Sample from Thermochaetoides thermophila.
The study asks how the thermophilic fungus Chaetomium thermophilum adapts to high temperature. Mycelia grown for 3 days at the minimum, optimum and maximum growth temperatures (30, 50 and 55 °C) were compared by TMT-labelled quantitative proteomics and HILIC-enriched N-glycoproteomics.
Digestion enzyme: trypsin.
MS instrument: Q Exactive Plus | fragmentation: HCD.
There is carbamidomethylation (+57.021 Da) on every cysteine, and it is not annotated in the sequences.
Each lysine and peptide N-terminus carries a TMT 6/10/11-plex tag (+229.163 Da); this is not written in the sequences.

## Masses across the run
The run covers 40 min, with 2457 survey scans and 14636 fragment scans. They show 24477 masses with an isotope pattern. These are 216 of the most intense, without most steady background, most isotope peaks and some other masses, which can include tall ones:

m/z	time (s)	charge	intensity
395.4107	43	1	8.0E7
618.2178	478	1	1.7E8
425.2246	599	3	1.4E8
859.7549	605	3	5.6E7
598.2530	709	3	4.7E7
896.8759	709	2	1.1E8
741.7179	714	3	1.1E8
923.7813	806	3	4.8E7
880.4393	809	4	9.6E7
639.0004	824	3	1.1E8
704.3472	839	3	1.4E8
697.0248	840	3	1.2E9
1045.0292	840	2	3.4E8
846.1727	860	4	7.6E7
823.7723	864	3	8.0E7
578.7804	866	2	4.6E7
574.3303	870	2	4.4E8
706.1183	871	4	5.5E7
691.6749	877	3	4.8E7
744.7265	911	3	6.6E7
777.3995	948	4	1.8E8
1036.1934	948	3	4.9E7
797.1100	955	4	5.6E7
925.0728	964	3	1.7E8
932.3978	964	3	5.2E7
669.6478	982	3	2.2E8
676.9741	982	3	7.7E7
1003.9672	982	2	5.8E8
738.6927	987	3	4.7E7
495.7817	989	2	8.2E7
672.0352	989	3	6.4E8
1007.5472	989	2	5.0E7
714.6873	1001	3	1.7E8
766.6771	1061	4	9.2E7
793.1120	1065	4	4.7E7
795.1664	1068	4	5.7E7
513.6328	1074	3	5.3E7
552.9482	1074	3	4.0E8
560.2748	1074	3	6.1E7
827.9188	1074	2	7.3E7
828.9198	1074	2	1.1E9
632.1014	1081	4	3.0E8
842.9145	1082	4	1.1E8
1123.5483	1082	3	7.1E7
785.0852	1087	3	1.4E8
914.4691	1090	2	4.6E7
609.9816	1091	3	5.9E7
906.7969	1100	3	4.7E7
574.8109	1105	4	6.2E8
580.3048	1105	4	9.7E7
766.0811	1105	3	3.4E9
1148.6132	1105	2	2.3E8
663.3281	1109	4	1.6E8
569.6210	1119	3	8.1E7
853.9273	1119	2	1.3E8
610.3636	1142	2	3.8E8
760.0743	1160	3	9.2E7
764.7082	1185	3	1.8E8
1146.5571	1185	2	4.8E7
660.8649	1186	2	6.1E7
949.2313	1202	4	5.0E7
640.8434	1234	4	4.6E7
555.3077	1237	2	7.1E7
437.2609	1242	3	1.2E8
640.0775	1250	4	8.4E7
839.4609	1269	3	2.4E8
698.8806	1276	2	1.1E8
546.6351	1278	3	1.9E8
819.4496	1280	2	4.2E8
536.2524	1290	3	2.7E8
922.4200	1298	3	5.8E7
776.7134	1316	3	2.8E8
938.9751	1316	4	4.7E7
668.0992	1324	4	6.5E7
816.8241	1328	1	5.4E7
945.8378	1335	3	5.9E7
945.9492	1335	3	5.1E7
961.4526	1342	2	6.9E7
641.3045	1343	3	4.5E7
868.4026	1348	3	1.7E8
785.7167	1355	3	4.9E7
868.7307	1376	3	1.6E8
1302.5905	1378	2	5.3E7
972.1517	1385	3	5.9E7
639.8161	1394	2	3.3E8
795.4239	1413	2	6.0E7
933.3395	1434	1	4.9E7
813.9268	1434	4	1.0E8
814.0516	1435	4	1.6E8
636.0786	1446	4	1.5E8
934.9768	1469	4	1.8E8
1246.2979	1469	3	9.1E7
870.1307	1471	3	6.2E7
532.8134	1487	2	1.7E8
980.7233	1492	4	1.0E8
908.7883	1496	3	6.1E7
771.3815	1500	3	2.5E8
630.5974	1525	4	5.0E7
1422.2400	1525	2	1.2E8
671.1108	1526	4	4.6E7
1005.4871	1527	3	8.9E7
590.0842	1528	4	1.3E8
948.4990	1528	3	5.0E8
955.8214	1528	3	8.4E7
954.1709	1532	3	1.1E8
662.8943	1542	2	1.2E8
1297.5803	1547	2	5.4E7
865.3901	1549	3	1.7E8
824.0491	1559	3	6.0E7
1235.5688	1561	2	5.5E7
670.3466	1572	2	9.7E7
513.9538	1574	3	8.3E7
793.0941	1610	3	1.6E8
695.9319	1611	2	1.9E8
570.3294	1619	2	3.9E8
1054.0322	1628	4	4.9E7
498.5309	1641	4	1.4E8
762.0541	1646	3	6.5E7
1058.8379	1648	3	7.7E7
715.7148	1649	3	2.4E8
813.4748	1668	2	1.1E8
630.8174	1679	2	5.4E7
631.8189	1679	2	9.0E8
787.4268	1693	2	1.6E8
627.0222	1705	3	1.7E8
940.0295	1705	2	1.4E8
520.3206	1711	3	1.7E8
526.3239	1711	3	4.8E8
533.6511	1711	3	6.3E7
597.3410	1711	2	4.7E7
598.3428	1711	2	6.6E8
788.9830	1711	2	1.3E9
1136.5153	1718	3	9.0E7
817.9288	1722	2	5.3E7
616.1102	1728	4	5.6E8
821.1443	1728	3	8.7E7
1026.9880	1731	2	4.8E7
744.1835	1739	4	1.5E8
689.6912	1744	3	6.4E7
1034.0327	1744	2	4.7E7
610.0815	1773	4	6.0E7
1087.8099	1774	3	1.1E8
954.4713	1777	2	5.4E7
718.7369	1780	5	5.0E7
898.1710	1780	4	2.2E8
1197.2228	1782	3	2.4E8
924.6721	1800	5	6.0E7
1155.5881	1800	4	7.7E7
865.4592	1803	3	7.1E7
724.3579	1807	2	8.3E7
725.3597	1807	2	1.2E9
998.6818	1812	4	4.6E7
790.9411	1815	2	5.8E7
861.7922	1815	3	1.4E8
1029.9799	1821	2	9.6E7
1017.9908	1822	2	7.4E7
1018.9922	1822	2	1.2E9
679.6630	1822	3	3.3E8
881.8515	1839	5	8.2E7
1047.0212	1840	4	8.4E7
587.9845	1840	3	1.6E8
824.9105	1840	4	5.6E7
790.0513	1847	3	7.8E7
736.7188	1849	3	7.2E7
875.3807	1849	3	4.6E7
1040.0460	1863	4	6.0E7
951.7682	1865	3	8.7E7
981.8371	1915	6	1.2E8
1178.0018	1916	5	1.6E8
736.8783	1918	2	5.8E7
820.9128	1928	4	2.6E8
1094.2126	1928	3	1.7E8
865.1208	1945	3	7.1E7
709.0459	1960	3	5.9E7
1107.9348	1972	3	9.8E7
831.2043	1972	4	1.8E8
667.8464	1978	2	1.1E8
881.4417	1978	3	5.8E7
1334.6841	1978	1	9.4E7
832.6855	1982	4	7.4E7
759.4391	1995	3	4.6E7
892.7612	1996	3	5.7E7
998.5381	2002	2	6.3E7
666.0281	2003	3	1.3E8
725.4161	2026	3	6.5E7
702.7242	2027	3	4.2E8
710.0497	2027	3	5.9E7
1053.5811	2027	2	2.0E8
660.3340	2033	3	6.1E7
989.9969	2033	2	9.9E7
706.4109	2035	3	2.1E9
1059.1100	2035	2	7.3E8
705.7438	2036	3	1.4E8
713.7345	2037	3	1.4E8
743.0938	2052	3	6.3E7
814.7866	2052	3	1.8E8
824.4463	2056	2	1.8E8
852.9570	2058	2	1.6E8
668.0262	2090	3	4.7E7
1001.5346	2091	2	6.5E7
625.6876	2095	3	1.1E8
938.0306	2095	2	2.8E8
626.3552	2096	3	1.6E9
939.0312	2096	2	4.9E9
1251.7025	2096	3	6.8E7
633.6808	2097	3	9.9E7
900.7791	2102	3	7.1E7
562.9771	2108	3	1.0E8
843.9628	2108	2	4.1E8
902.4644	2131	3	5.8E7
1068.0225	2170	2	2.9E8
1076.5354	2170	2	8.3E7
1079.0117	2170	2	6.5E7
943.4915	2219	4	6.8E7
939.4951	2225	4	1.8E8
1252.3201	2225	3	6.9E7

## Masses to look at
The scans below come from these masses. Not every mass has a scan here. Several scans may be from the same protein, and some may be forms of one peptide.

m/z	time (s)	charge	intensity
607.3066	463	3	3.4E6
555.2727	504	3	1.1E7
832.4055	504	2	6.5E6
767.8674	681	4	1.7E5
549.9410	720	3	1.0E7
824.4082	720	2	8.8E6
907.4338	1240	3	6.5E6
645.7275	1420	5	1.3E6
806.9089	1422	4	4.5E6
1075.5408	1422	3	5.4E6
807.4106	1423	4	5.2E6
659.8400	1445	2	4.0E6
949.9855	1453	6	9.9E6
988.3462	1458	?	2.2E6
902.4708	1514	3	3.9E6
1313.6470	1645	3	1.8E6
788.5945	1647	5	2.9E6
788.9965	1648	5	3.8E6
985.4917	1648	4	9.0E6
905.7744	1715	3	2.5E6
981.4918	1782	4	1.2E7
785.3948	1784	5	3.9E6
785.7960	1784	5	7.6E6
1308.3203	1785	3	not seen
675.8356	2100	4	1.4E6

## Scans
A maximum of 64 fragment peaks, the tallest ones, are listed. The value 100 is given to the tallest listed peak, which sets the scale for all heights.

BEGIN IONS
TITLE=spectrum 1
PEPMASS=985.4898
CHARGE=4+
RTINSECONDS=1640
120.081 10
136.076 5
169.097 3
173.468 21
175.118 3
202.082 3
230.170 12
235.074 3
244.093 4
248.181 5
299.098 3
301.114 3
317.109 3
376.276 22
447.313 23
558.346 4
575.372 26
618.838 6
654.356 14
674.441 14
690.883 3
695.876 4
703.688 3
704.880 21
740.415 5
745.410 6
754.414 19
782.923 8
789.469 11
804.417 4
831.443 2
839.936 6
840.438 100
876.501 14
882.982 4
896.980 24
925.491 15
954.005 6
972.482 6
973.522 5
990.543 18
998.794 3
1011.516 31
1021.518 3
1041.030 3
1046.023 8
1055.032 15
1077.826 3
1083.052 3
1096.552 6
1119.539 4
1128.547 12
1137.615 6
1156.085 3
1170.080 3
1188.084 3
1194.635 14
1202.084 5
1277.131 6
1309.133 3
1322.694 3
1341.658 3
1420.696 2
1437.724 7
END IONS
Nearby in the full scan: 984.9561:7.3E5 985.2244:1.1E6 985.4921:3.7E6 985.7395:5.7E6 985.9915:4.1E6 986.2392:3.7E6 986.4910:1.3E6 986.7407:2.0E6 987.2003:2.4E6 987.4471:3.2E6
Best candidate: GGPQRPGQTGAATVGDIGGDSM[Oxidation]FVDQGFNSDVQAK [very high, 99%]
Protein: Uncharacterized protein (CTHT_0033440, G0S5S4, Chaetomium thermophilum)
Assigned peaks: 120.081 is F immonium, 202.082 is int NS, 230.170 is cleaved tag, 235.074 is int SM[Oxidation], 244.093 is int DQ, 299.098 is int NSD-18, 301.114 is int DQG, 317.109 is int NSD, 376.276 is y(1), 447.313 is y(2), 558.346 is y(3)-17, 575.372 is y(3), 618.838 is b(11)(2+), 654.356 is b(12)(2+), 674.441 is y(4), 695.876 is b(13)-18(2+), 704.880 is b(13)(2+), 745.410 is b(14)-18(2+), 754.414 is b(14)(2+), 782.923 is b(15)(2+), 789.469 is y(5), 840.438 is b(16)(2+), 876.501 is y(6), 896.980 is b(17)(2+), 925.491 is b(18)(2+), 954.005 is b(19)(2+), 973.522 is y(7)-17, 990.543 is y(7), 1011.516 is b(20)(2+), 1046.023 is b(21)-18(2+), 1055.032 is b(21)(2+), 1119.539 is b(22)-18(2+), 1128.547 is b(22)(2+), 1137.615 is y(8), 1194.635 is y(9), 1202.084 is b(23)(2+), 1309.133 is b(25)(2+), 1322.694 is y(10), 1420.696 is y(11)-17, 1437.724 is y(11)

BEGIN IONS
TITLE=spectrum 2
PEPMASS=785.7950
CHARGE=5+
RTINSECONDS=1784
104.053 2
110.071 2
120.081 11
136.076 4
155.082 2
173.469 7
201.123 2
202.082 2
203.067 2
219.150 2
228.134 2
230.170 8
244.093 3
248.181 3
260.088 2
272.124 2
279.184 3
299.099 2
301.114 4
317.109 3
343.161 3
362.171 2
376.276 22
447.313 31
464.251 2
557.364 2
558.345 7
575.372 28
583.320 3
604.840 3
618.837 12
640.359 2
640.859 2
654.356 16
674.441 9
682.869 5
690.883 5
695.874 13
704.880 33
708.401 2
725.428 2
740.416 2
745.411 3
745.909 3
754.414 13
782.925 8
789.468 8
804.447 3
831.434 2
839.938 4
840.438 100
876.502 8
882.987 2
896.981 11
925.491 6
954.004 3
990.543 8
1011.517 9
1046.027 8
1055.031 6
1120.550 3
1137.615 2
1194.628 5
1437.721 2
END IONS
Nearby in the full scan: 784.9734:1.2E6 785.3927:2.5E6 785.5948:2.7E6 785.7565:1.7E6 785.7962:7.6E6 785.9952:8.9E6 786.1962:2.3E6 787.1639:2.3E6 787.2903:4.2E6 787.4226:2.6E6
Best candidate: GGPQRPGQTGAATVGDIGGDSMFVDQGFNSDVQAK as its M+2 isotope [very high, 98%]
Protein: Uncharacterized protein (CTHT_0033440, G0S5S4, Chaetomium thermophilum)
Assigned peaks: 104.053 is M immonium, 120.081 is F immonium, 155.082 is int GP, 201.123 is int TV, 202.082 is int NS, 203.067 is int DS, 228.134 is int VQ, 230.170 is cleaved tag, 244.093 is int DQ, 260.088 is int GDS, 272.124 is int VGD, 299.099 is int NSD-18, 301.114 is int DQG, 317.109 is int NSD, 343.161 is int VDQ, 362.171 is int FVD, 376.276 is y(1), 447.313 is y(2), 557.364 is y(3)-18, 558.345 is y(3)-17, 575.372 is y(3), 583.320 is b(10)(2+), 618.837 is b(11)(2+), 654.356 is b(12)(2+), 674.441 is y(4), 695.874 is b(13)-18(2+), 704.880 is b(13)(2+), 708.401 is b(5)-17, 725.428 is b(5), 745.411 is b(14)-18(2+), 745.909 is b(14)-18(2+) 13C, 754.414 is b(14)(2+), 782.925 is b(15)(2+), 789.468 is y(5), 831.434 is b(16)-18(2+), 840.438 is b(16)(2+), 876.502 is y(6), 896.981 is b(17)(2+), 925.491 is b(18)(2+), 954.004 is b(19)(2+), 990.543 is y(7), 1011.517 is b(20)(2+), 1046.027 is b(21)-18(2+), 1055.031 is b(21)(2+), 1120.550 is b(22)(2+), 1137.615 is y(8), 1194.628 is y(9), 1437.721 is y(11)

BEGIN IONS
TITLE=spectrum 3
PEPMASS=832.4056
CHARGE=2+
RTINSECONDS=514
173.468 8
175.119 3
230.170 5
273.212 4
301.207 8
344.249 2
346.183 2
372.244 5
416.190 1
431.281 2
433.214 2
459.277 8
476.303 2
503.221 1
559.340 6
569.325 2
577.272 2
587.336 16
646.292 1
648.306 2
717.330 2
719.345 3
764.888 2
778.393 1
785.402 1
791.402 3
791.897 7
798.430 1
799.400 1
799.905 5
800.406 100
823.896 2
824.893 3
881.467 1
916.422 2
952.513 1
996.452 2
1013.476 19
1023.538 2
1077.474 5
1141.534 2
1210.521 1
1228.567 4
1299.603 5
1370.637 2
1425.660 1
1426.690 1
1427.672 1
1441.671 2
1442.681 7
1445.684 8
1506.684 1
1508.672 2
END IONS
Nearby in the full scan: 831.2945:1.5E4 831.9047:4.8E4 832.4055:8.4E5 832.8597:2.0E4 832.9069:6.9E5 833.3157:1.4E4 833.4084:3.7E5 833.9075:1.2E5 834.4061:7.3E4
Best candidate: AASQPGGM[Oxidation]AAGSSGNR [very high, 99%]
Protein: ER membrane protein SH3 (CTHT_0067020, G0SGN8, Chaetomium thermophilum)
Assigned peaks: 175.119 is y(1), 230.170 is cleaved tag, 273.212 is a(1), 301.207 is b(1), 344.249 is a(2), 346.183 is y(3), 372.244 is b(2), 416.190 is y(4)-17, 431.281 is a(3), 433.214 is y(4), 459.277 is b(3), 503.221 is y(5)-17, 559.340 is a(4), 569.325 is b(4)-18, 577.272 is y(6), 587.336 is b(4), 648.306 is y(7), 719.345 is y(8), 798.430 is b(7), 800.406 is precursor-64(2+), 823.896 is precursor-17(2+), 881.467 is b(8)-64, 916.422 is y(11)-64, 1013.476 is y(12)-64, 1023.538 is b(10)-64, 1077.474 is y(12), 1141.534 is y(13)-64, 1228.567 is y(14)-64, 1299.603 is y(15)-64

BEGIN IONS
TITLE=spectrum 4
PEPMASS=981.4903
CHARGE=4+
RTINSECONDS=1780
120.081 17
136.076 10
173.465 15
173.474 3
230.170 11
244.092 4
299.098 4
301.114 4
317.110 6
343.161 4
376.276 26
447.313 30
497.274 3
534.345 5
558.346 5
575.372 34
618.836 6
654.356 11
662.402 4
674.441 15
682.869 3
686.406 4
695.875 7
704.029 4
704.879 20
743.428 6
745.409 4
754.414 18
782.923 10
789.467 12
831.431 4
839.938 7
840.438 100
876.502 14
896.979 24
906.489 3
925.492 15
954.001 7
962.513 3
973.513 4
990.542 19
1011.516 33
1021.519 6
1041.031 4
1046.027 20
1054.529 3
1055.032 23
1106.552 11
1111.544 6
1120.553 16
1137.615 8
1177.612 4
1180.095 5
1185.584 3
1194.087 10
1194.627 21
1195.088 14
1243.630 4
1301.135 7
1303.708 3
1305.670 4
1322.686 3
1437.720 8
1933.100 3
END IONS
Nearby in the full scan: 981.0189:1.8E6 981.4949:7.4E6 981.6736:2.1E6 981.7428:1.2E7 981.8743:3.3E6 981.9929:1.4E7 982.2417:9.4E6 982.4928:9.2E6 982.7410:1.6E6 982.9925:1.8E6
Against scan 1, the neutral mass is about 16.00 Da lighter. Shared peaks include that scan's y(4), y(5), y(6), y(7), y(8), y(9), y(10) and y(11). Moved by the same mass, divided by the ion's charge: that scan's b(22)(2+) to 1120.553, b(23)(2+) to 1194.087, b(25)(2+) to 1301.135.
Best candidate: GGPQRPGQTGAATVGDIGGDSMFVDQGFNSDVQAK [very high, 99%]
Protein: Uncharacterized protein (CTHT_0033440, G0S5S4, Chaetomium thermophilum)
Assigned peaks: 120.081 is F immonium, 230.170 is cleaved tag, 244.092 is int DQ, 299.098 is int NSD-18, 301.114 is int DQG, 317.110 is int NSD, 343.161 is int VDQ, 376.276 is y(1), 447.313 is y(2), 558.346 is y(3)-17, 575.372 is y(3), 618.836 is b(11)(2+), 654.356 is b(12)(2+), 674.441 is y(4), 695.875 is b(13)-18(2+), 704.879 is b(13)(2+), 745.409 is b(14)-18(2+), 754.414 is b(14)(2+), 782.923 is b(15)(2+), 789.467 is y(5), 831.431 is b(16)-18(2+), 840.438 is b(16)(2+), 876.502 is y(6), 896.979 is b(17)(2+), 925.492 is b(18)(2+), 954.001 is b(19)(2+), 973.513 is y(7)-17, 990.542 is y(7), 1011.516 is b(20)(2+), 1046.027 is b(21)-18(2+), 1055.032 is b(21)(2+), 1111.544 is b(22)-18(2+), 1120.553 is b(22)(2+), 1137.615 is y(8), 1177.612 is y(9)-17, 1194.087 is b(23)(2+), 1194.627 is y(9), 1243.630 is b(24)(2+), 1301.135 is b(25)(2+), 1305.670 is y(10)-17, 1322.686 is y(10), 1437.720 is y(11)

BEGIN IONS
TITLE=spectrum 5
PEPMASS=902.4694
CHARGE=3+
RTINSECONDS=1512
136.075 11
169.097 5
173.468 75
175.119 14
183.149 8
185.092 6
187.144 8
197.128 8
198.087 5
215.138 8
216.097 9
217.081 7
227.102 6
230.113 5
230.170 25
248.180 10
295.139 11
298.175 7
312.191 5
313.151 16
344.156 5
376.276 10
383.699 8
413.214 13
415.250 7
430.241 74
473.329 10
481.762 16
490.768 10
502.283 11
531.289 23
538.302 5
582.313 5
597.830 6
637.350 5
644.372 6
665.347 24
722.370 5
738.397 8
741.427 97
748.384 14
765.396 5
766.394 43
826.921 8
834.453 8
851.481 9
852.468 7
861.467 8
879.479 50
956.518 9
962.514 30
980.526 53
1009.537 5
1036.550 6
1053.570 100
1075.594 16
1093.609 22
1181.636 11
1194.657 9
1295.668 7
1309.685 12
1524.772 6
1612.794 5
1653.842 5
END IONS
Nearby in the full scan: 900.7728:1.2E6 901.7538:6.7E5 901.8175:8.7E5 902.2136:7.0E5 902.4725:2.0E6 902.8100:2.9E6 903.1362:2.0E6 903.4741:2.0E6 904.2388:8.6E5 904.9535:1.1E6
Best candidate: GQSYTITITDTNQPSQPITPGTR [very high, 99%]
Protein: Grh/CP2 DB domain-containing protein (CTHT_0017400, G0S2J0, Chaetomium thermophilum)
Assigned peaks: 136.075 is Y immonium, 175.119 is y(1), 185.092 is int PS, 187.144 is int TI-28, 197.128 is int TI-18, 198.087 is int QS-18, 215.138 is int TI, 216.097 is int QS, 217.081 is int TD, 230.170 is cleaved tag, 295.139 is int QPS-18, 312.191 is int PIT, 313.151 is int QPS, 344.156 is int TNQ, 413.214 is y(4)-17, 415.250 is b(2), 430.241 is y(4), 502.283 is b(3), 531.289 is y(5), 582.313 is y(11)-18(2+), 637.350 is a(4), 644.372 is y(6), 665.347 is b(4), 738.397 is a(5), 741.427 is y(7), 748.384 is b(5)-18, 766.394 is b(5), 851.481 is y(8)-18, 861.467 is b(6)-18, 879.479 is b(6), 956.518 is y(9), 962.514 is b(7)-18, 980.526 is b(7), 1036.550 is y(10)-17, 1053.570 is y(10), 1075.594 is b(8)-18, 1093.609 is b(8), 1181.636 is y(11), 1194.657 is b(9), 1295.668 is y(12), 1309.685 is b(10), 1524.772 is b(12), 1612.794 is y(15)

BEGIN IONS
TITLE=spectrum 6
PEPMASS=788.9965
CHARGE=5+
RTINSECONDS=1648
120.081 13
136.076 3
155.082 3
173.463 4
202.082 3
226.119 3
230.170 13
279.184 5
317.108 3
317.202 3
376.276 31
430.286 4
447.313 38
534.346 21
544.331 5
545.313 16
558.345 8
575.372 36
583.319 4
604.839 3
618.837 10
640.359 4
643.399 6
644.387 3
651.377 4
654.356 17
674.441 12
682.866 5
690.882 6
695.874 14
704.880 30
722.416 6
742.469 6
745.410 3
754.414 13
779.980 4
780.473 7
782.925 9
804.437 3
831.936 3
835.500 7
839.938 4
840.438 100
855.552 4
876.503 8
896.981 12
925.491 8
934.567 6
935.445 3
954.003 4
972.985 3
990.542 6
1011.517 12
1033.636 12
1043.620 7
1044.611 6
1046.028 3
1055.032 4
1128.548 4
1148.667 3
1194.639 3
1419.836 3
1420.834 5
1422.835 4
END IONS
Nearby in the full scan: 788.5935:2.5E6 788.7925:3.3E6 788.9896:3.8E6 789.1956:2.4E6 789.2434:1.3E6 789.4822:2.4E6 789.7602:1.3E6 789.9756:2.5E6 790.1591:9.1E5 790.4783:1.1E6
Best candidate: GGPQRPGQTGAATVGDIGGDSM[Oxidation]FVDQGFNSDVQAK as its M+2 isotope [high, 95%]
Protein: Uncharacterized protein (CTHT_0033440, G0S5S4, Chaetomium thermophilum)
Assigned peaks: 120.081 is F immonium, 155.082 is int GP, 202.082 is int NS, 226.119 is int PQ, 230.170 is cleaved tag, 317.108 is int NSD, 376.276 is y(1), 430.286 is y(2)-17, 447.313 is y(2), 558.345 is y(3)-17, 575.372 is y(3), 583.319 is b(10)(2+), 618.837 is b(11)(2+), 654.356 is b(12)(2+), 674.441 is y(4), 695.874 is b(13)-18(2+), 704.880 is b(13)(2+), 745.410 is b(14)-18(2+), 754.414 is b(14)(2+), 782.925 is b(15)(2+), 840.438 is b(16)(2+), 876.503 is y(6), 896.981 is b(17)(2+), 925.491 is b(18)(2+), 954.003 is b(19)(2+), 990.542 is y(7), 1011.517 is b(20)(2+), 1046.028 is b(21)-18(2+), 1055.032 is b(21)(2+), 1128.548 is b(22)(2+), 1194.639 is y(9)

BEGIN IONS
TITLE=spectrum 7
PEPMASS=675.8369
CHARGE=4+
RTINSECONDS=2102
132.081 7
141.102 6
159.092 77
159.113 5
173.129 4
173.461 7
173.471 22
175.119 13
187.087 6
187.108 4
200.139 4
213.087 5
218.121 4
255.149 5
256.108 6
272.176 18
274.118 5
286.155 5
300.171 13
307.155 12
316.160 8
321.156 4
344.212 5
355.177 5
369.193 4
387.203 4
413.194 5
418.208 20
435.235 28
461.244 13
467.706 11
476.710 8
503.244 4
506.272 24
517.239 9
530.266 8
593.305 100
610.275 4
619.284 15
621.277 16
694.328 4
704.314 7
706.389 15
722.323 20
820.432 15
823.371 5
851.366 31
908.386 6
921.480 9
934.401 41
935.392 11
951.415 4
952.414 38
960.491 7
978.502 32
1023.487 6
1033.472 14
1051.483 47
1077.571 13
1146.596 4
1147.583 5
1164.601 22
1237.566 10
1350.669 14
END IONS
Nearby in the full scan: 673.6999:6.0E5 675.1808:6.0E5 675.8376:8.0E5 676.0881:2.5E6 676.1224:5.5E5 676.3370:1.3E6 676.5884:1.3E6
Best candidate: NN[Deamidated]CTETVWLWSVGTNISAPYR as its M+2 isotope [low, 45%]; else NNCTETVWLWSVGTNISAPYR as its M+3 isotope [low, 40%]
Protein: Bys1 family protein (CTHT_0027570, G0S763, Chaetomium thermophilum)
Assigned peaks under the best match: 159.092 is W immonium, 159.113 is int SV-28, 175.119 is y(1), 187.108 is int SV, 218.121 is y(3)(2+), 256.108 is int WS-18, 272.176 is int WL-28, 274.118 is int WS, 286.155 is int VW, 300.171 is int WL, 321.156 is y(2)-17, 344.212 is b(1), 369.193 is int TVW-18, 387.203 is int TVW, 418.208 is y(3)-17, 435.235 is y(3), 461.244 is y(8)(2+), 506.272 is y(4), 593.305 is y(5), 706.389 is y(6), 820.432 is y(7), 921.480 is y(8), 960.491 is y(9)-18, 978.502 is y(9), 1077.571 is y(10), 1146.596 is y(11)-18, 1147.583 is y(11)-17, 1164.601 is y(11), 1350.669 is y(12)

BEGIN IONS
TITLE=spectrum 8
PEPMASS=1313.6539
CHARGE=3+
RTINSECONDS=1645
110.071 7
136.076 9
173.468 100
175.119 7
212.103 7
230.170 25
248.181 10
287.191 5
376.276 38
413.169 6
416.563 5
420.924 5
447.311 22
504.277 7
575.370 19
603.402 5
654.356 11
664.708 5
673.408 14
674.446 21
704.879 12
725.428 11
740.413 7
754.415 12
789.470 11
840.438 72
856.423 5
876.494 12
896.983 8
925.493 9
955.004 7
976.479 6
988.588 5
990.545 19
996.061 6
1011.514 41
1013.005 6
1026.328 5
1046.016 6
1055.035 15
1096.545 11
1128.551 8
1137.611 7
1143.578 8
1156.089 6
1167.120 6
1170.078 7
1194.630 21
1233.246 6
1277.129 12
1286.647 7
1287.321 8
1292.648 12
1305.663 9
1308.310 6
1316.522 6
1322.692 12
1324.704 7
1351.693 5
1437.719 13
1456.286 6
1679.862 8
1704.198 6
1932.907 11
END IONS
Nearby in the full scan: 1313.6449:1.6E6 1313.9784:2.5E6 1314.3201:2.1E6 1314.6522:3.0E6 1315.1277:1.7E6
The same neutral mass as scan 1, in a different charge state and at about the same time. Recurring here: that scan's y(4), y(5), y(6), y(7), y(8), y(9), y(10) and y(11).
Best candidate: GGPQRPGQTGAATVGDIGGDSM[Oxidation]FVDQGFNSDVQAK [very high, 99%]
Protein: Uncharacterized protein (CTHT_0033440, G0S5S4, Chaetomium thermophilum)
Assigned peaks: 230.170 is cleaved tag, 287.191 is b(1), 376.276 is y(1), 447.311 is y(2), 504.277 is b(8)(2+), 575.370 is y(3), 654.356 is b(12)(2+), 674.446 is y(4), 704.879 is b(13)(2+), 725.428 is b(5), 754.415 is b(14)(2+), 789.470 is y(5), 840.438 is b(16)(2+), 876.494 is y(6), 896.983 is b(17)(2+), 925.493 is b(18)(2+), 990.545 is y(7), 1011.514 is b(20)(2+), 1046.016 is b(21)-18(2+), 1055.035 is b(21)(2+), 1128.551 is b(22)(2+), 1137.611 is y(8), 1194.630 is y(9), 1305.663 is y(10)-17, 1322.692 is y(10), 1437.719 is y(11), 1679.862 is b(16)

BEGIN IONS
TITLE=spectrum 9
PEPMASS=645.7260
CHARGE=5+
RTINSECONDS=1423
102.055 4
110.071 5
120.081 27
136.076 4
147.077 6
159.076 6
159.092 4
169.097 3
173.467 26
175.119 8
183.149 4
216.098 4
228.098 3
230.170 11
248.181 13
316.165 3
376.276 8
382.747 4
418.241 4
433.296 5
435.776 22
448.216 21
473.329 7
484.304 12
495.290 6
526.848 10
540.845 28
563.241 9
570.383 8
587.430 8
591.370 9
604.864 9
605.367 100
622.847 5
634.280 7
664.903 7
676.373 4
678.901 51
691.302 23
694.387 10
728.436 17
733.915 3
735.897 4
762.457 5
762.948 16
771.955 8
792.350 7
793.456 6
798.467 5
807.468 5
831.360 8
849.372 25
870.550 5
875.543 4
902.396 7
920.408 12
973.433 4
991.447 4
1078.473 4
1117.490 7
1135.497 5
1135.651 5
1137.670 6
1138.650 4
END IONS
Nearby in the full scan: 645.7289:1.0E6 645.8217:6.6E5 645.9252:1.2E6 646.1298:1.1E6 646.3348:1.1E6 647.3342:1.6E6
Best candidate: KPGEPIEFVSASSSNTGSAAGTGADSGER [very high, 99%]
Protein: HCNGP-like protein (CTHT_0003720, G0RZP7, Chaetomium thermophilum)
Assigned peaks: 102.055 is E immonium, 120.081 is F immonium, 159.076 is int SA, 175.119 is y(1), 216.098 is y(4)-17(2+), 230.170 is cleaved tag, 435.776 is b(4)(2+), 448.216 is y(4), 484.304 is b(5)(2+), 540.845 is b(6)(2+), 563.241 is y(5), 587.430 is b(1), 605.367 is b(7)(2+), 634.280 is y(6), 678.901 is b(8)(2+), 691.302 is y(7), 728.436 is b(9)(2+), 762.948 is b(10)-18(2+), 771.955 is b(10)(2+), 792.350 is y(8), 798.467 is b(11)-18(2+), 807.468 is b(11)(2+), 831.360 is y(9)-18, 849.372 is y(9), 870.550 is b(4), 902.396 is y(10)-18, 920.408 is y(10), 973.433 is y(11)-18, 991.447 is y(11), 1078.473 is y(12), 1117.490 is y(13)-18, 1135.497 is y(13)

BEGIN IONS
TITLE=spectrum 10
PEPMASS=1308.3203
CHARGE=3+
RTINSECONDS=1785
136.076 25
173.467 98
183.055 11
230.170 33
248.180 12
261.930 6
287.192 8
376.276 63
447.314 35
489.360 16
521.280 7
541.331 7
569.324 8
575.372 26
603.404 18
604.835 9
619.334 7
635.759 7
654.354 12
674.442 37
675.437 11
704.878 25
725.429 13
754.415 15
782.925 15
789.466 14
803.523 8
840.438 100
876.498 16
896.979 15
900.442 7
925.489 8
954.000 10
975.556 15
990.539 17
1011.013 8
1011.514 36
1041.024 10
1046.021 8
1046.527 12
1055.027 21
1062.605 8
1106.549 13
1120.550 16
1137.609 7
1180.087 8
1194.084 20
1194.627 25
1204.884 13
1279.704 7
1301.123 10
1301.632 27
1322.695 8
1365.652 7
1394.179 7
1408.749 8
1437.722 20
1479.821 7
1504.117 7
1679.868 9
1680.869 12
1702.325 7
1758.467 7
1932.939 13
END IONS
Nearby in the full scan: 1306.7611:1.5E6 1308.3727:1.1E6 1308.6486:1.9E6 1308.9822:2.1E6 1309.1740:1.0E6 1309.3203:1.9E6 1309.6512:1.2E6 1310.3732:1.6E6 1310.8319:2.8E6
Same neutral mass as scan 4, at another charge and at about the same time. The peaks in common include scan 4's y(4), y(5), y(6), y(7), y(8), y(9), y(10) and y(11).
Best candidate: GGPQRPGQTGAATVGDIGGDSMFVDQGFNSDVQAK [very high, 99%]
Protein: Uncharacterized protein (CTHT_0033440, G0S5S4, Chaetomium thermophilum)
Assigned peaks: 230.170 is cleaved tag, 287.192 is b(1), 376.276 is y(1), 447.314 is y(2), 541.331 is a(4), 569.324 is b(4), 575.372 is y(3), 654.354 is b(12)(2+), 674.442 is y(4), 704.878 is b(13)(2+), 725.429 is b(5), 754.415 is b(14)(2+), 782.925 is b(15)(2+), 789.466 is y(5), 840.438 is b(16)(2+), 876.498 is y(6), 896.979 is b(17)(2+), 925.489 is b(18)(2+), 954.000 is b(19)(2+), 990.539 is y(7), 1011.514 is b(20)(2+), 1046.021 is b(21)-18(2+), 1046.527 is b(21)-18(2+) 13C, 1055.027 is b(21)(2+), 1120.550 is b(22)(2+), 1137.609 is y(8), 1194.084 is b(23)(2+), 1194.627 is y(9), 1301.123 is b(25)(2+), 1301.632 is b(25)(2+) 13C, 1322.695 is y(10), 1408.749 is b(13), 1437.722 is y(11), 1679.868 is b(16), 1680.869 is b(16) 13C

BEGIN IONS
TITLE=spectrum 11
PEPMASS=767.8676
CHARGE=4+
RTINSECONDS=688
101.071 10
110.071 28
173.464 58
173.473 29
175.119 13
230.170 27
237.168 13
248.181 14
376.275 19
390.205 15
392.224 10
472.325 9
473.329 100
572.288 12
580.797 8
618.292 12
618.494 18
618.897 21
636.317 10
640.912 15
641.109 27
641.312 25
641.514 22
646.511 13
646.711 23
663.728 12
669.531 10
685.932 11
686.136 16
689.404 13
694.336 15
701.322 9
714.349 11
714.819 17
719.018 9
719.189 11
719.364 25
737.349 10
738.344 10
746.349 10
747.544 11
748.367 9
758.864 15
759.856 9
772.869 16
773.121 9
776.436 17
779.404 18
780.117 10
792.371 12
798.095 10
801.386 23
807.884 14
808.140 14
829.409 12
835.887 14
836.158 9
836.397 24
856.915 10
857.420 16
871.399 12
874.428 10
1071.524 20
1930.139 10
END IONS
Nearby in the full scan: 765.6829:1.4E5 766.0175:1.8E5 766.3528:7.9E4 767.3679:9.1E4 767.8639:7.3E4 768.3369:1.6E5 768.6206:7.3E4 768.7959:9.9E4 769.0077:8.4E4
Best candidate: SQSHSTTQGQN[Deamidated]SQSASSTDAASSEPK as its M+1 isotope [high, 85%]; else none of these [very low, 15%]
Protein: Uncharacterized protein (CTHT_0069540, G0SHC5, Chaetomium thermophilum)
Assigned peaks: 101.071 is Q immonium, 110.071 is H immonium, 230.170 is cleaved tag, 237.168 is y(2)(2+), 376.275 is y(1), 473.329 is y(2), 572.288 is b(9)(2+), 636.317 is b(10)(2+), 689.404 is y(4), 737.349 is b(12)(2+), 776.436 is y(5), 792.371 is b(13)-18(2+), 801.386 is b(13)(2+), 835.887 is b(14)-18(2+), 857.420 is b(6), 871.399 is b(15)-18(2+)

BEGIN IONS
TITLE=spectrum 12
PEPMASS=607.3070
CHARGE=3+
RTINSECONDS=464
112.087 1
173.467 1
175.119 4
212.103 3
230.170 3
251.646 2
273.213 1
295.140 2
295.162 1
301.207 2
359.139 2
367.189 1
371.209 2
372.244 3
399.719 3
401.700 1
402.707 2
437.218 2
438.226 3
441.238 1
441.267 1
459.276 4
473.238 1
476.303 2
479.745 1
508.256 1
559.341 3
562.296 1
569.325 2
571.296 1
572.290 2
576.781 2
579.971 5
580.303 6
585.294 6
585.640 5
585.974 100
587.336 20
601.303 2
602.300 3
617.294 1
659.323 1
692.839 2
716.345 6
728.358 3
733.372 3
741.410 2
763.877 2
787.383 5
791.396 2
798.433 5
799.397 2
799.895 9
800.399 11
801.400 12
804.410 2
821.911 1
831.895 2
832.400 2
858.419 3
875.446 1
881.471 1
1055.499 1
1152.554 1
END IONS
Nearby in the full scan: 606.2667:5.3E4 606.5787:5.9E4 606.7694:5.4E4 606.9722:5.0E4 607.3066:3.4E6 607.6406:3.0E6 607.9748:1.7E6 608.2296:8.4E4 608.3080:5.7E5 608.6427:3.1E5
Against scan 3, this peptide measures about 156.10 Da heavier. Shared peaks include that scan's b(1), b(2), b(3), b(4), b(7) and y(1). Moved by the same mass: scan 3's y(6) to 733.372 (y(7) here), y(7) to 804.410 (y(8) here), y(8) to 875.446 (y(9) here).
Best candidate: AASQPGGM[Oxidation]AAGSSGNRR [very high, 99%]
Protein: ER membrane protein SH3 (CTHT_0067020, G0SGN8, Chaetomium thermophilum)
Assigned peaks: 112.087 is R-17 immonium, 175.119 is y(1), 212.103 is int PGG, 230.170 is cleaved tag, 251.646 is y(4)(2+), 273.213 is a(1), 295.162 is y(5)(2+), 301.207 is b(1), 359.139 is int PGGM[Oxidation], 367.189 is y(7)(2+), 372.244 is b(2), 402.707 is y(8)(2+), 438.226 is y(9)(2+), 441.267 is b(3)-18, 459.276 is b(3), 559.341 is a(4), 569.325 is b(4)-18, 572.290 is y(5)-17, 585.294 is y(13)-64(2+), 585.974 is precursor-64(3+), 587.336 is b(4), 601.303 is precursor-18(3+), 617.294 is y(13)(2+), 659.323 is y(6)-17, 716.345 is y(7)-17, 733.372 is y(7), 741.410 is b(6), 787.383 is y(8)-17, 798.433 is b(7), 804.410 is y(8), 858.419 is y(9)-17, 875.446 is y(9), 881.471 is b(8)-64

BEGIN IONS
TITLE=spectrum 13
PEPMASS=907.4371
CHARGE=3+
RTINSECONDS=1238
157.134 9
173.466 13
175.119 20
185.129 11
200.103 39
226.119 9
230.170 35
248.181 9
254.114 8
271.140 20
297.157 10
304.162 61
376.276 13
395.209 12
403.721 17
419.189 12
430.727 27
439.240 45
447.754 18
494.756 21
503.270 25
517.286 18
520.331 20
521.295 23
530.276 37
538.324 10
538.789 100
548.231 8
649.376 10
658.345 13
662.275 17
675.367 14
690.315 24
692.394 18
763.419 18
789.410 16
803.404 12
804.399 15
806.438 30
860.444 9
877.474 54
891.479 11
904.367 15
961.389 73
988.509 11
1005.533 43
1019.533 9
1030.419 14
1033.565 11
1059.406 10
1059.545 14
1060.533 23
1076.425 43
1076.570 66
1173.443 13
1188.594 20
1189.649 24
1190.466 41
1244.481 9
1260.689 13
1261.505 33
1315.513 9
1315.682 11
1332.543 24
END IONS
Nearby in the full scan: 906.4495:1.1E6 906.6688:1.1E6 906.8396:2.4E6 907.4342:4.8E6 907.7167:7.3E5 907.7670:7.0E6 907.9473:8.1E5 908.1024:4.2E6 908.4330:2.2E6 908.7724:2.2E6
Best candidate: none found

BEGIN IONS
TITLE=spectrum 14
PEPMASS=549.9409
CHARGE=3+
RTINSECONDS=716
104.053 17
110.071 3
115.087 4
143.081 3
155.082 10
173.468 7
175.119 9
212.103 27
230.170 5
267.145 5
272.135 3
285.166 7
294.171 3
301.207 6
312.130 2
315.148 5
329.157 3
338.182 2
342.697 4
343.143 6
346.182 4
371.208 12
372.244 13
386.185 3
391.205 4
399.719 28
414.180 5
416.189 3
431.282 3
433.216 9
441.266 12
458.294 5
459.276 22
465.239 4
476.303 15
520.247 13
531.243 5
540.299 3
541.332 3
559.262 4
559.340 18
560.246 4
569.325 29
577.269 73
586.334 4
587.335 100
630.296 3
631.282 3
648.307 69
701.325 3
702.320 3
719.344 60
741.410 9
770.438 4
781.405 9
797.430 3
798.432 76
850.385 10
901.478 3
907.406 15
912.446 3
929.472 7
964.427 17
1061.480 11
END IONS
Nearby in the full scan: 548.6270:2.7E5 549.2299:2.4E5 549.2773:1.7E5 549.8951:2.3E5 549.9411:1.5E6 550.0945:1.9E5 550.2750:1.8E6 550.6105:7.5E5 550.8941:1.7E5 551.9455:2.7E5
Against scan 3, this peptide measures about 16.00 Da lighter. Shared peaks include scan 3's b(4), b(7), y(1), y(3), y(4), y(6), y(7) and y(8). Shifted by that mass: that scan's y(12) to 1061.480.
Best candidate: AASQPGGMAAGSSGNR [very high, 99%]
Protein: ER membrane protein SH3 (CTHT_0067020, G0SGN8, Chaetomium thermophilum)
Assigned peaks: 104.053 is M immonium, 115.087 is int AA-28, 143.081 is int AA, 155.082 is int PG, 175.119 is y(1), 212.103 is int PGG, 230.170 is cleaved tag, 272.135 is y(2)-17, 301.207 is b(1), 329.157 is y(3)-17, 343.143 is int PGGM, 346.182 is y(3), 372.244 is b(2), 414.180 is int PGGMA, 416.189 is y(4)-17, 431.282 is a(3), 433.216 is y(4), 441.266 is b(3)-18, 459.276 is b(3), 520.247 is y(5), 531.243 is y(12)(2+), 559.262 is y(6)-18, 559.340 is a(4), 560.246 is y(6)-17, 569.325 is b(4)-18, 577.269 is y(6), 587.335 is b(4), 630.296 is y(7)-18, 631.282 is y(7)-17, 648.307 is y(7), 702.320 is y(8)-17, 719.344 is y(8), 741.410 is b(6), 770.438 is a(7), 781.405 is b(7)-17, 798.432 is b(7), 850.385 is y(9), 901.478 is a(8), 907.406 is y(10), 912.446 is b(8)-17, 929.472 is b(8), 964.427 is y(11), 1061.480 is y(12)

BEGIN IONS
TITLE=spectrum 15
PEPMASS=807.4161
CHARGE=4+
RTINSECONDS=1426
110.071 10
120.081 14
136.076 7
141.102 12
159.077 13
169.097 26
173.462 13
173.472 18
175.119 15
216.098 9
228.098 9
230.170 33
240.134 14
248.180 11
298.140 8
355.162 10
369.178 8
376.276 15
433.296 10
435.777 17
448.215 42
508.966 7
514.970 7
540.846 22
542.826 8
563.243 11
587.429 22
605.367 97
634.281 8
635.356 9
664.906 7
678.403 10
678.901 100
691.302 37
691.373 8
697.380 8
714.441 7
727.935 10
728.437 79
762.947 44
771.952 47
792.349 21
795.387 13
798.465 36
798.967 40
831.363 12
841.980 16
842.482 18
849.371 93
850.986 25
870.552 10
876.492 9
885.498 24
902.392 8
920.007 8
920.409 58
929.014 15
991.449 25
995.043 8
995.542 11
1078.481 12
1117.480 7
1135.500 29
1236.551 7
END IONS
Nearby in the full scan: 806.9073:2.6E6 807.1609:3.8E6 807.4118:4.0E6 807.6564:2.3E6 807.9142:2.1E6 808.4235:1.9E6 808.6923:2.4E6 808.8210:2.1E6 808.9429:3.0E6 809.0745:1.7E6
Best candidate: KPGEPIEFVSASSSNTGSAAGTGADSGER as its M+2 isotope [high, 95%]
Protein: HCNGP-like protein (CTHT_0003720, G0RZP7, Chaetomium thermophilum)
Assigned peaks: 120.081 is F immonium, 159.077 is int SA, 175.119 is y(1), 216.098 is y(4)-17(2+), 230.170 is cleaved tag, 435.777 is b(4)(2+), 448.215 is y(4), 540.846 is b(6)(2+), 563.243 is y(5), 587.429 is b(1), 605.367 is b(7)(2+), 634.281 is y(6), 678.901 is b(8)(2+), 691.302 is y(7), 728.437 is b(9)(2+), 762.947 is b(10)-18(2+), 771.952 is b(10)(2+), 792.349 is y(8), 798.465 is b(11)-18(2+), 798.967 is b(11)-18(2+) 13C, 831.363 is y(9)-18, 841.980 is b(12)-18(2+), 842.482 is b(12)-18(2+) 13C, 849.371 is y(9), 850.986 is b(12)(2+), 870.552 is b(4), 885.498 is b(13)-18(2+), 902.392 is y(10)-18, 920.409 is y(10), 929.014 is b(14)-18(2+), 991.449 is y(11), 995.043 is b(15)(2+), 995.542 is b(15)(2+) 13C, 1078.481 is y(12), 1117.480 is y(13)-18, 1135.500 is y(13), 1236.551 is y(14)

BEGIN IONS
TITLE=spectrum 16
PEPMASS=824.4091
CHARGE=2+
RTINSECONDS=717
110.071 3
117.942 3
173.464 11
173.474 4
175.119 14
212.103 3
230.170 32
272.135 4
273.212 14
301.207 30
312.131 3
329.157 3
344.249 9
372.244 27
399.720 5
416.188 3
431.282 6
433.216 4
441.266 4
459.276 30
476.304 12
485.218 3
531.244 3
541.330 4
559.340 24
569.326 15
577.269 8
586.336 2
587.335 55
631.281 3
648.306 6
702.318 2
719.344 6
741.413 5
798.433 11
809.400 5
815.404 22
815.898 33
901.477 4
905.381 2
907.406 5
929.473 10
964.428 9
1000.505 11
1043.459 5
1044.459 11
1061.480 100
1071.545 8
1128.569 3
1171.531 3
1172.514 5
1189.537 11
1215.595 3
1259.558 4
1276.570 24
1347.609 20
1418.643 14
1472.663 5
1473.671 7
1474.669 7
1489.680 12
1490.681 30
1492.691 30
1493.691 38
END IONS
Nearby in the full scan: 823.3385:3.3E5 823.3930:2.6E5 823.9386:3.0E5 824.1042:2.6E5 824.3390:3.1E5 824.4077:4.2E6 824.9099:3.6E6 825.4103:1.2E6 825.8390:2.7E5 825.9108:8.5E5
Same neutral mass as scan 14, at another charge and at about the same time. Recurring here: that scan's y(4), y(6), y(7), y(8), y(10), y(11), y(12) and y(12)(2+).
Best candidate: AASQPGGMAAGSSGNR [very high, 99%]
Protein: ER membrane protein SH3 (CTHT_0067020, G0SGN8, Chaetomium thermophilum)
Assigned peaks: 175.119 is y(1), 212.103 is int PGG, 230.170 is cleaved tag, 272.135 is y(2)-17, 273.212 is a(1), 301.207 is b(1), 329.157 is y(3)-17, 344.249 is a(2), 372.244 is b(2), 416.188 is y(4)-17, 431.282 is a(3), 433.216 is y(4), 441.266 is b(3)-18, 459.276 is b(3), 485.218 is int PGGMAA, 531.244 is y(12)(2+), 559.340 is a(4), 569.326 is b(4)-18, 577.269 is y(6), 587.335 is b(4), 631.281 is y(7)-17, 648.306 is y(7), 702.318 is y(8)-17, 719.344 is y(8), 741.413 is b(6), 798.433 is b(7), 815.404 is precursor-18(2+), 815.898 is precursor-17(2+), 901.477 is a(8), 907.406 is y(10), 929.473 is b(8), 964.428 is y(11), 1000.505 is b(9), 1044.459 is y(12)-17, 1061.480 is y(12), 1071.545 is b(10), 1128.569 is b(11), 1171.531 is y(13)-18, 1172.514 is y(13)-17, 1189.537 is y(13), 1215.595 is b(12), 1276.570 is y(14), 1347.609 is y(15)

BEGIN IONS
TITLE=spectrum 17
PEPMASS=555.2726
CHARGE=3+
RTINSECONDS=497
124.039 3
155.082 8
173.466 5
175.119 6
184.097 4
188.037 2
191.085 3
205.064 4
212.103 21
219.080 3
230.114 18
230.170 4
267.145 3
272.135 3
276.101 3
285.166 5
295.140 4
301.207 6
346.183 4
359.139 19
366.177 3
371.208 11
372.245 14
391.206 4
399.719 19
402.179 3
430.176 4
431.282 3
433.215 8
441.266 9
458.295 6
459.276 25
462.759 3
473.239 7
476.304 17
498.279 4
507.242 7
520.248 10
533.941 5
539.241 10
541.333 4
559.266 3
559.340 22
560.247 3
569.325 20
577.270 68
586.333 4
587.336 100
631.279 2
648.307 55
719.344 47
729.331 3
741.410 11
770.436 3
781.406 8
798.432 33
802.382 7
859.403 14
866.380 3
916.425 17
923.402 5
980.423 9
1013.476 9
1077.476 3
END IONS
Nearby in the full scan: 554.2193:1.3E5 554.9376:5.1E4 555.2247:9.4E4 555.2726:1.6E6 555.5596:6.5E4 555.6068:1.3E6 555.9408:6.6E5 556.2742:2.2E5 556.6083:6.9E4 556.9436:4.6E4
The same neutral mass as scan 3, in a different charge state and at about the same time. The peaks in common include that scan's b(7), y(1), y(3), y(4), y(6), y(7), y(8) and y(12).
Best candidate: AASQPGGM[Oxidation]AAGSSGNR [very high, 99%]
Protein: ER membrane protein SH3 (CTHT_0067020, G0SGN8, Chaetomium thermophilum)
Assigned peaks: 155.082 is int PG, 175.119 is y(1), 191.085 is int M[Oxidation]A-28, 205.064 is int GM[Oxidation], 212.103 is int PGG, 219.080 is int M[Oxidation]A, 230.170 is cleaved tag, 272.135 is y(2)-17, 276.101 is int GM[Oxidation]A, 301.207 is b(1), 346.183 is y(3), 359.139 is int PGGM[Oxidation], 372.245 is b(2), 430.176 is int PGGM[Oxidation]A, 431.282 is a(3), 433.215 is y(4), 441.266 is b(3)-18, 459.276 is b(3), 507.242 is y(12)-64(2+), 520.248 is y(5), 533.941 is precursor-64(3+), 539.241 is y(12)(2+), 559.340 is a(4), 560.247 is y(6)-17, 569.325 is b(4)-18, 577.270 is y(6), 587.336 is b(4), 631.279 is y(7)-17, 648.307 is y(7), 719.344 is y(8), 741.410 is b(6), 770.436 is a(7), 781.406 is b(7)-17, 798.432 is b(7), 802.382 is y(9)-64, 859.403 is y(10)-64, 866.380 is y(9), 916.425 is y(11)-64, 923.402 is y(10), 980.423 is y(11), 1013.476 is y(12)-64, 1077.476 is y(12)

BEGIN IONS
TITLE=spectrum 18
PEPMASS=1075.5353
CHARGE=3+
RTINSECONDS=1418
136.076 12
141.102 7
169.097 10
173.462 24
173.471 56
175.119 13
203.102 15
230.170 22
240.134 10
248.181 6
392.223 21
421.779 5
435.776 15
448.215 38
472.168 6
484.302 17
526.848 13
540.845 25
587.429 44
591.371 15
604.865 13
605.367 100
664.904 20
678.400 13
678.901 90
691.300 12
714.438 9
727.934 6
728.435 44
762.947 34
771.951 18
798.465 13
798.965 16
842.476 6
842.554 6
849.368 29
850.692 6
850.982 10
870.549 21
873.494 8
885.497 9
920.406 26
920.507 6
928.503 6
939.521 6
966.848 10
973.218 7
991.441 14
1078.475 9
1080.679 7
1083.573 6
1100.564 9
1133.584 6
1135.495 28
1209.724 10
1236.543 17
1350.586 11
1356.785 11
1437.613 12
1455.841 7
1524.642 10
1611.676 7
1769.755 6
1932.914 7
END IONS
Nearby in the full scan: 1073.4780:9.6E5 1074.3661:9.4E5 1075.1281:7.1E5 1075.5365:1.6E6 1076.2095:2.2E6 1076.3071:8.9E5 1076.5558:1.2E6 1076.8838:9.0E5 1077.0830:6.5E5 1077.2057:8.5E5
Same neutral mass as scan 9, at another charge and at about the same time. The peaks in common include that scan's y(1), y(4), y(7), y(9), y(10), y(11), y(12) and y(13).
Best candidate: KPGEPIEFVSASSSNTGSAAGTGADSGER [high, 90%]
Protein: HCNGP-like protein (CTHT_0003720, G0RZP7, Chaetomium thermophilum)
Assigned peaks: 175.119 is y(1), 230.170 is cleaved tag, 435.776 is b(4)(2+), 448.215 is y(4), 484.302 is b(5)(2+), 540.845 is b(6)(2+), 587.429 is b(1), 605.367 is b(7)(2+), 678.901 is b(8)(2+), 691.300 is y(7), 728.435 is b(9)(2+), 762.947 is b(10)-18(2+), 771.951 is b(10)(2+), 798.465 is b(11)-18(2+), 798.965 is b(11)-18(2+) 13C, 842.476 is b(12)-17(2+), 842.554 is a(4), 849.368 is y(9), 850.982 is b(12)(2+), 870.549 is b(4), 885.497 is b(13)-18(2+), 920.406 is y(10), 991.441 is y(11), 1078.475 is y(12), 1080.679 is b(6), 1135.495 is y(13), 1209.724 is b(7), 1236.543 is y(14), 1350.586 is y(15), 1356.785 is b(8), 1437.613 is y(16), 1524.642 is y(17), 1611.676 is y(18), 1769.755 is y(20)

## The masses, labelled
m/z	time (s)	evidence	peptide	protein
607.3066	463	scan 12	AASQPGGM[Oxidation]AAGSSGNRR	ER membrane protein SH3 (G0SGN8)
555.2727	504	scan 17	AASQPGGM[Oxidation]AAGSSGNR	ER membrane protein SH3 (G0SGN8)
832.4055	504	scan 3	AASQPGGM[Oxidation]AAGSSGNR	ER membrane protein SH3 (G0SGN8)
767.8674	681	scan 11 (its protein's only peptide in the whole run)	SQSHSTTQGQN[Deamidated]SQSASSTDAASSEPK as its M+1 isotope	Uncharacterized protein (G0SHC5) (rests on one peptide)
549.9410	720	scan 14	AASQPGGMAAGSSGNR	ER membrane protein SH3 (G0SGN8)
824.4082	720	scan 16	AASQPGGMAAGSSGNR	ER membrane protein SH3 (G0SGN8)
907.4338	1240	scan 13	unknown	-
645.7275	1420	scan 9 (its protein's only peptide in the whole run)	KPGEPIEFVSASSSNTGSAAGTGADSGER	HCNGP-like protein (G0RZP7) (rests on one peptide)
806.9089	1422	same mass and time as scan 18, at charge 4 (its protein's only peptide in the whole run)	KPGEPIEFVSASSSNTGSAAGTGADSGER	HCNGP-like protein (G0RZP7) (rests on one peptide)
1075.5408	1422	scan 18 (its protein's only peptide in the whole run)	KPGEPIEFVSASSSNTGSAAGTGADSGER	HCNGP-like protein (G0RZP7) (rests on one peptide)
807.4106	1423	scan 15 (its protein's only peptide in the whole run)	KPGEPIEFVSASSSNTGSAAGTGADSGER as its M+2 isotope	HCNGP-like protein (G0RZP7) (rests on one peptide)
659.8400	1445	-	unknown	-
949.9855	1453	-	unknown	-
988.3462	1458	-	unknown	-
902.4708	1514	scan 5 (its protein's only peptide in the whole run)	GQSYTITITDTNQPSQPITPGTR	Grh/CP2 DB domain-containing protein (G0S2J0) (rests on one peptide)
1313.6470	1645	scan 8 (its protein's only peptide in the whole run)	GGPQRPGQTGAATVGDIGGDSM[Oxidation]FVDQGFNSDVQAK	Uncharacterized protein (G0S5S4) (rests on one peptide)
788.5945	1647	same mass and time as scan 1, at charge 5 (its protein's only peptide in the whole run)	GGPQRPGQTGAATVGDIGGDSM[Oxidation]FVDQGFNSDVQAK	Uncharacterized protein (G0S5S4) (rests on one peptide)
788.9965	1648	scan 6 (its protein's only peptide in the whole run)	GGPQRPGQTGAATVGDIGGDSM[Oxidation]FVDQGFNSDVQAK as its M+2 isotope	Uncharacterized protein (G0S5S4) (rests on one peptide)
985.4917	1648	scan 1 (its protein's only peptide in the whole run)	GGPQRPGQTGAATVGDIGGDSM[Oxidation]FVDQGFNSDVQAK	Uncharacterized protein (G0S5S4) (rests on one peptide)
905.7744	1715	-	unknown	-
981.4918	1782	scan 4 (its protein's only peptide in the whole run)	GGPQRPGQTGAATVGDIGGDSMFVDQGFNSDVQAK	Uncharacterized protein (G0S5S4) (rests on one peptide)
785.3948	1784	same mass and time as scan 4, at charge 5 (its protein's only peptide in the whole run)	GGPQRPGQTGAATVGDIGGDSMFVDQGFNSDVQAK	Uncharacterized protein (G0S5S4) (rests on one peptide)
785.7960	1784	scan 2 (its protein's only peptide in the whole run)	GGPQRPGQTGAATVGDIGGDSMFVDQGFNSDVQAK as its M+2 isotope	Uncharacterized protein (G0S5S4) (rests on one peptide)
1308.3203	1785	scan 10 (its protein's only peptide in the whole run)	GGPQRPGQTGAATVGDIGGDSMFVDQGFNSDVQAK	Uncharacterized protein (G0S5S4) (rests on one peptide)
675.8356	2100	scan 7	NN[Deamidated]CTETVWLWSVGTNISAPYR as its M+2 isotope (uncertain)	Bys1 family protein (G0S763)

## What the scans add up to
- Scans 3, 12, 14, 16 and 17: 2 peptides of ER membrane protein SH3 (CTHT_0067020, G0SGN8, Chaetomium thermophilum). These scans cover residues 132-148 of its 231 residues.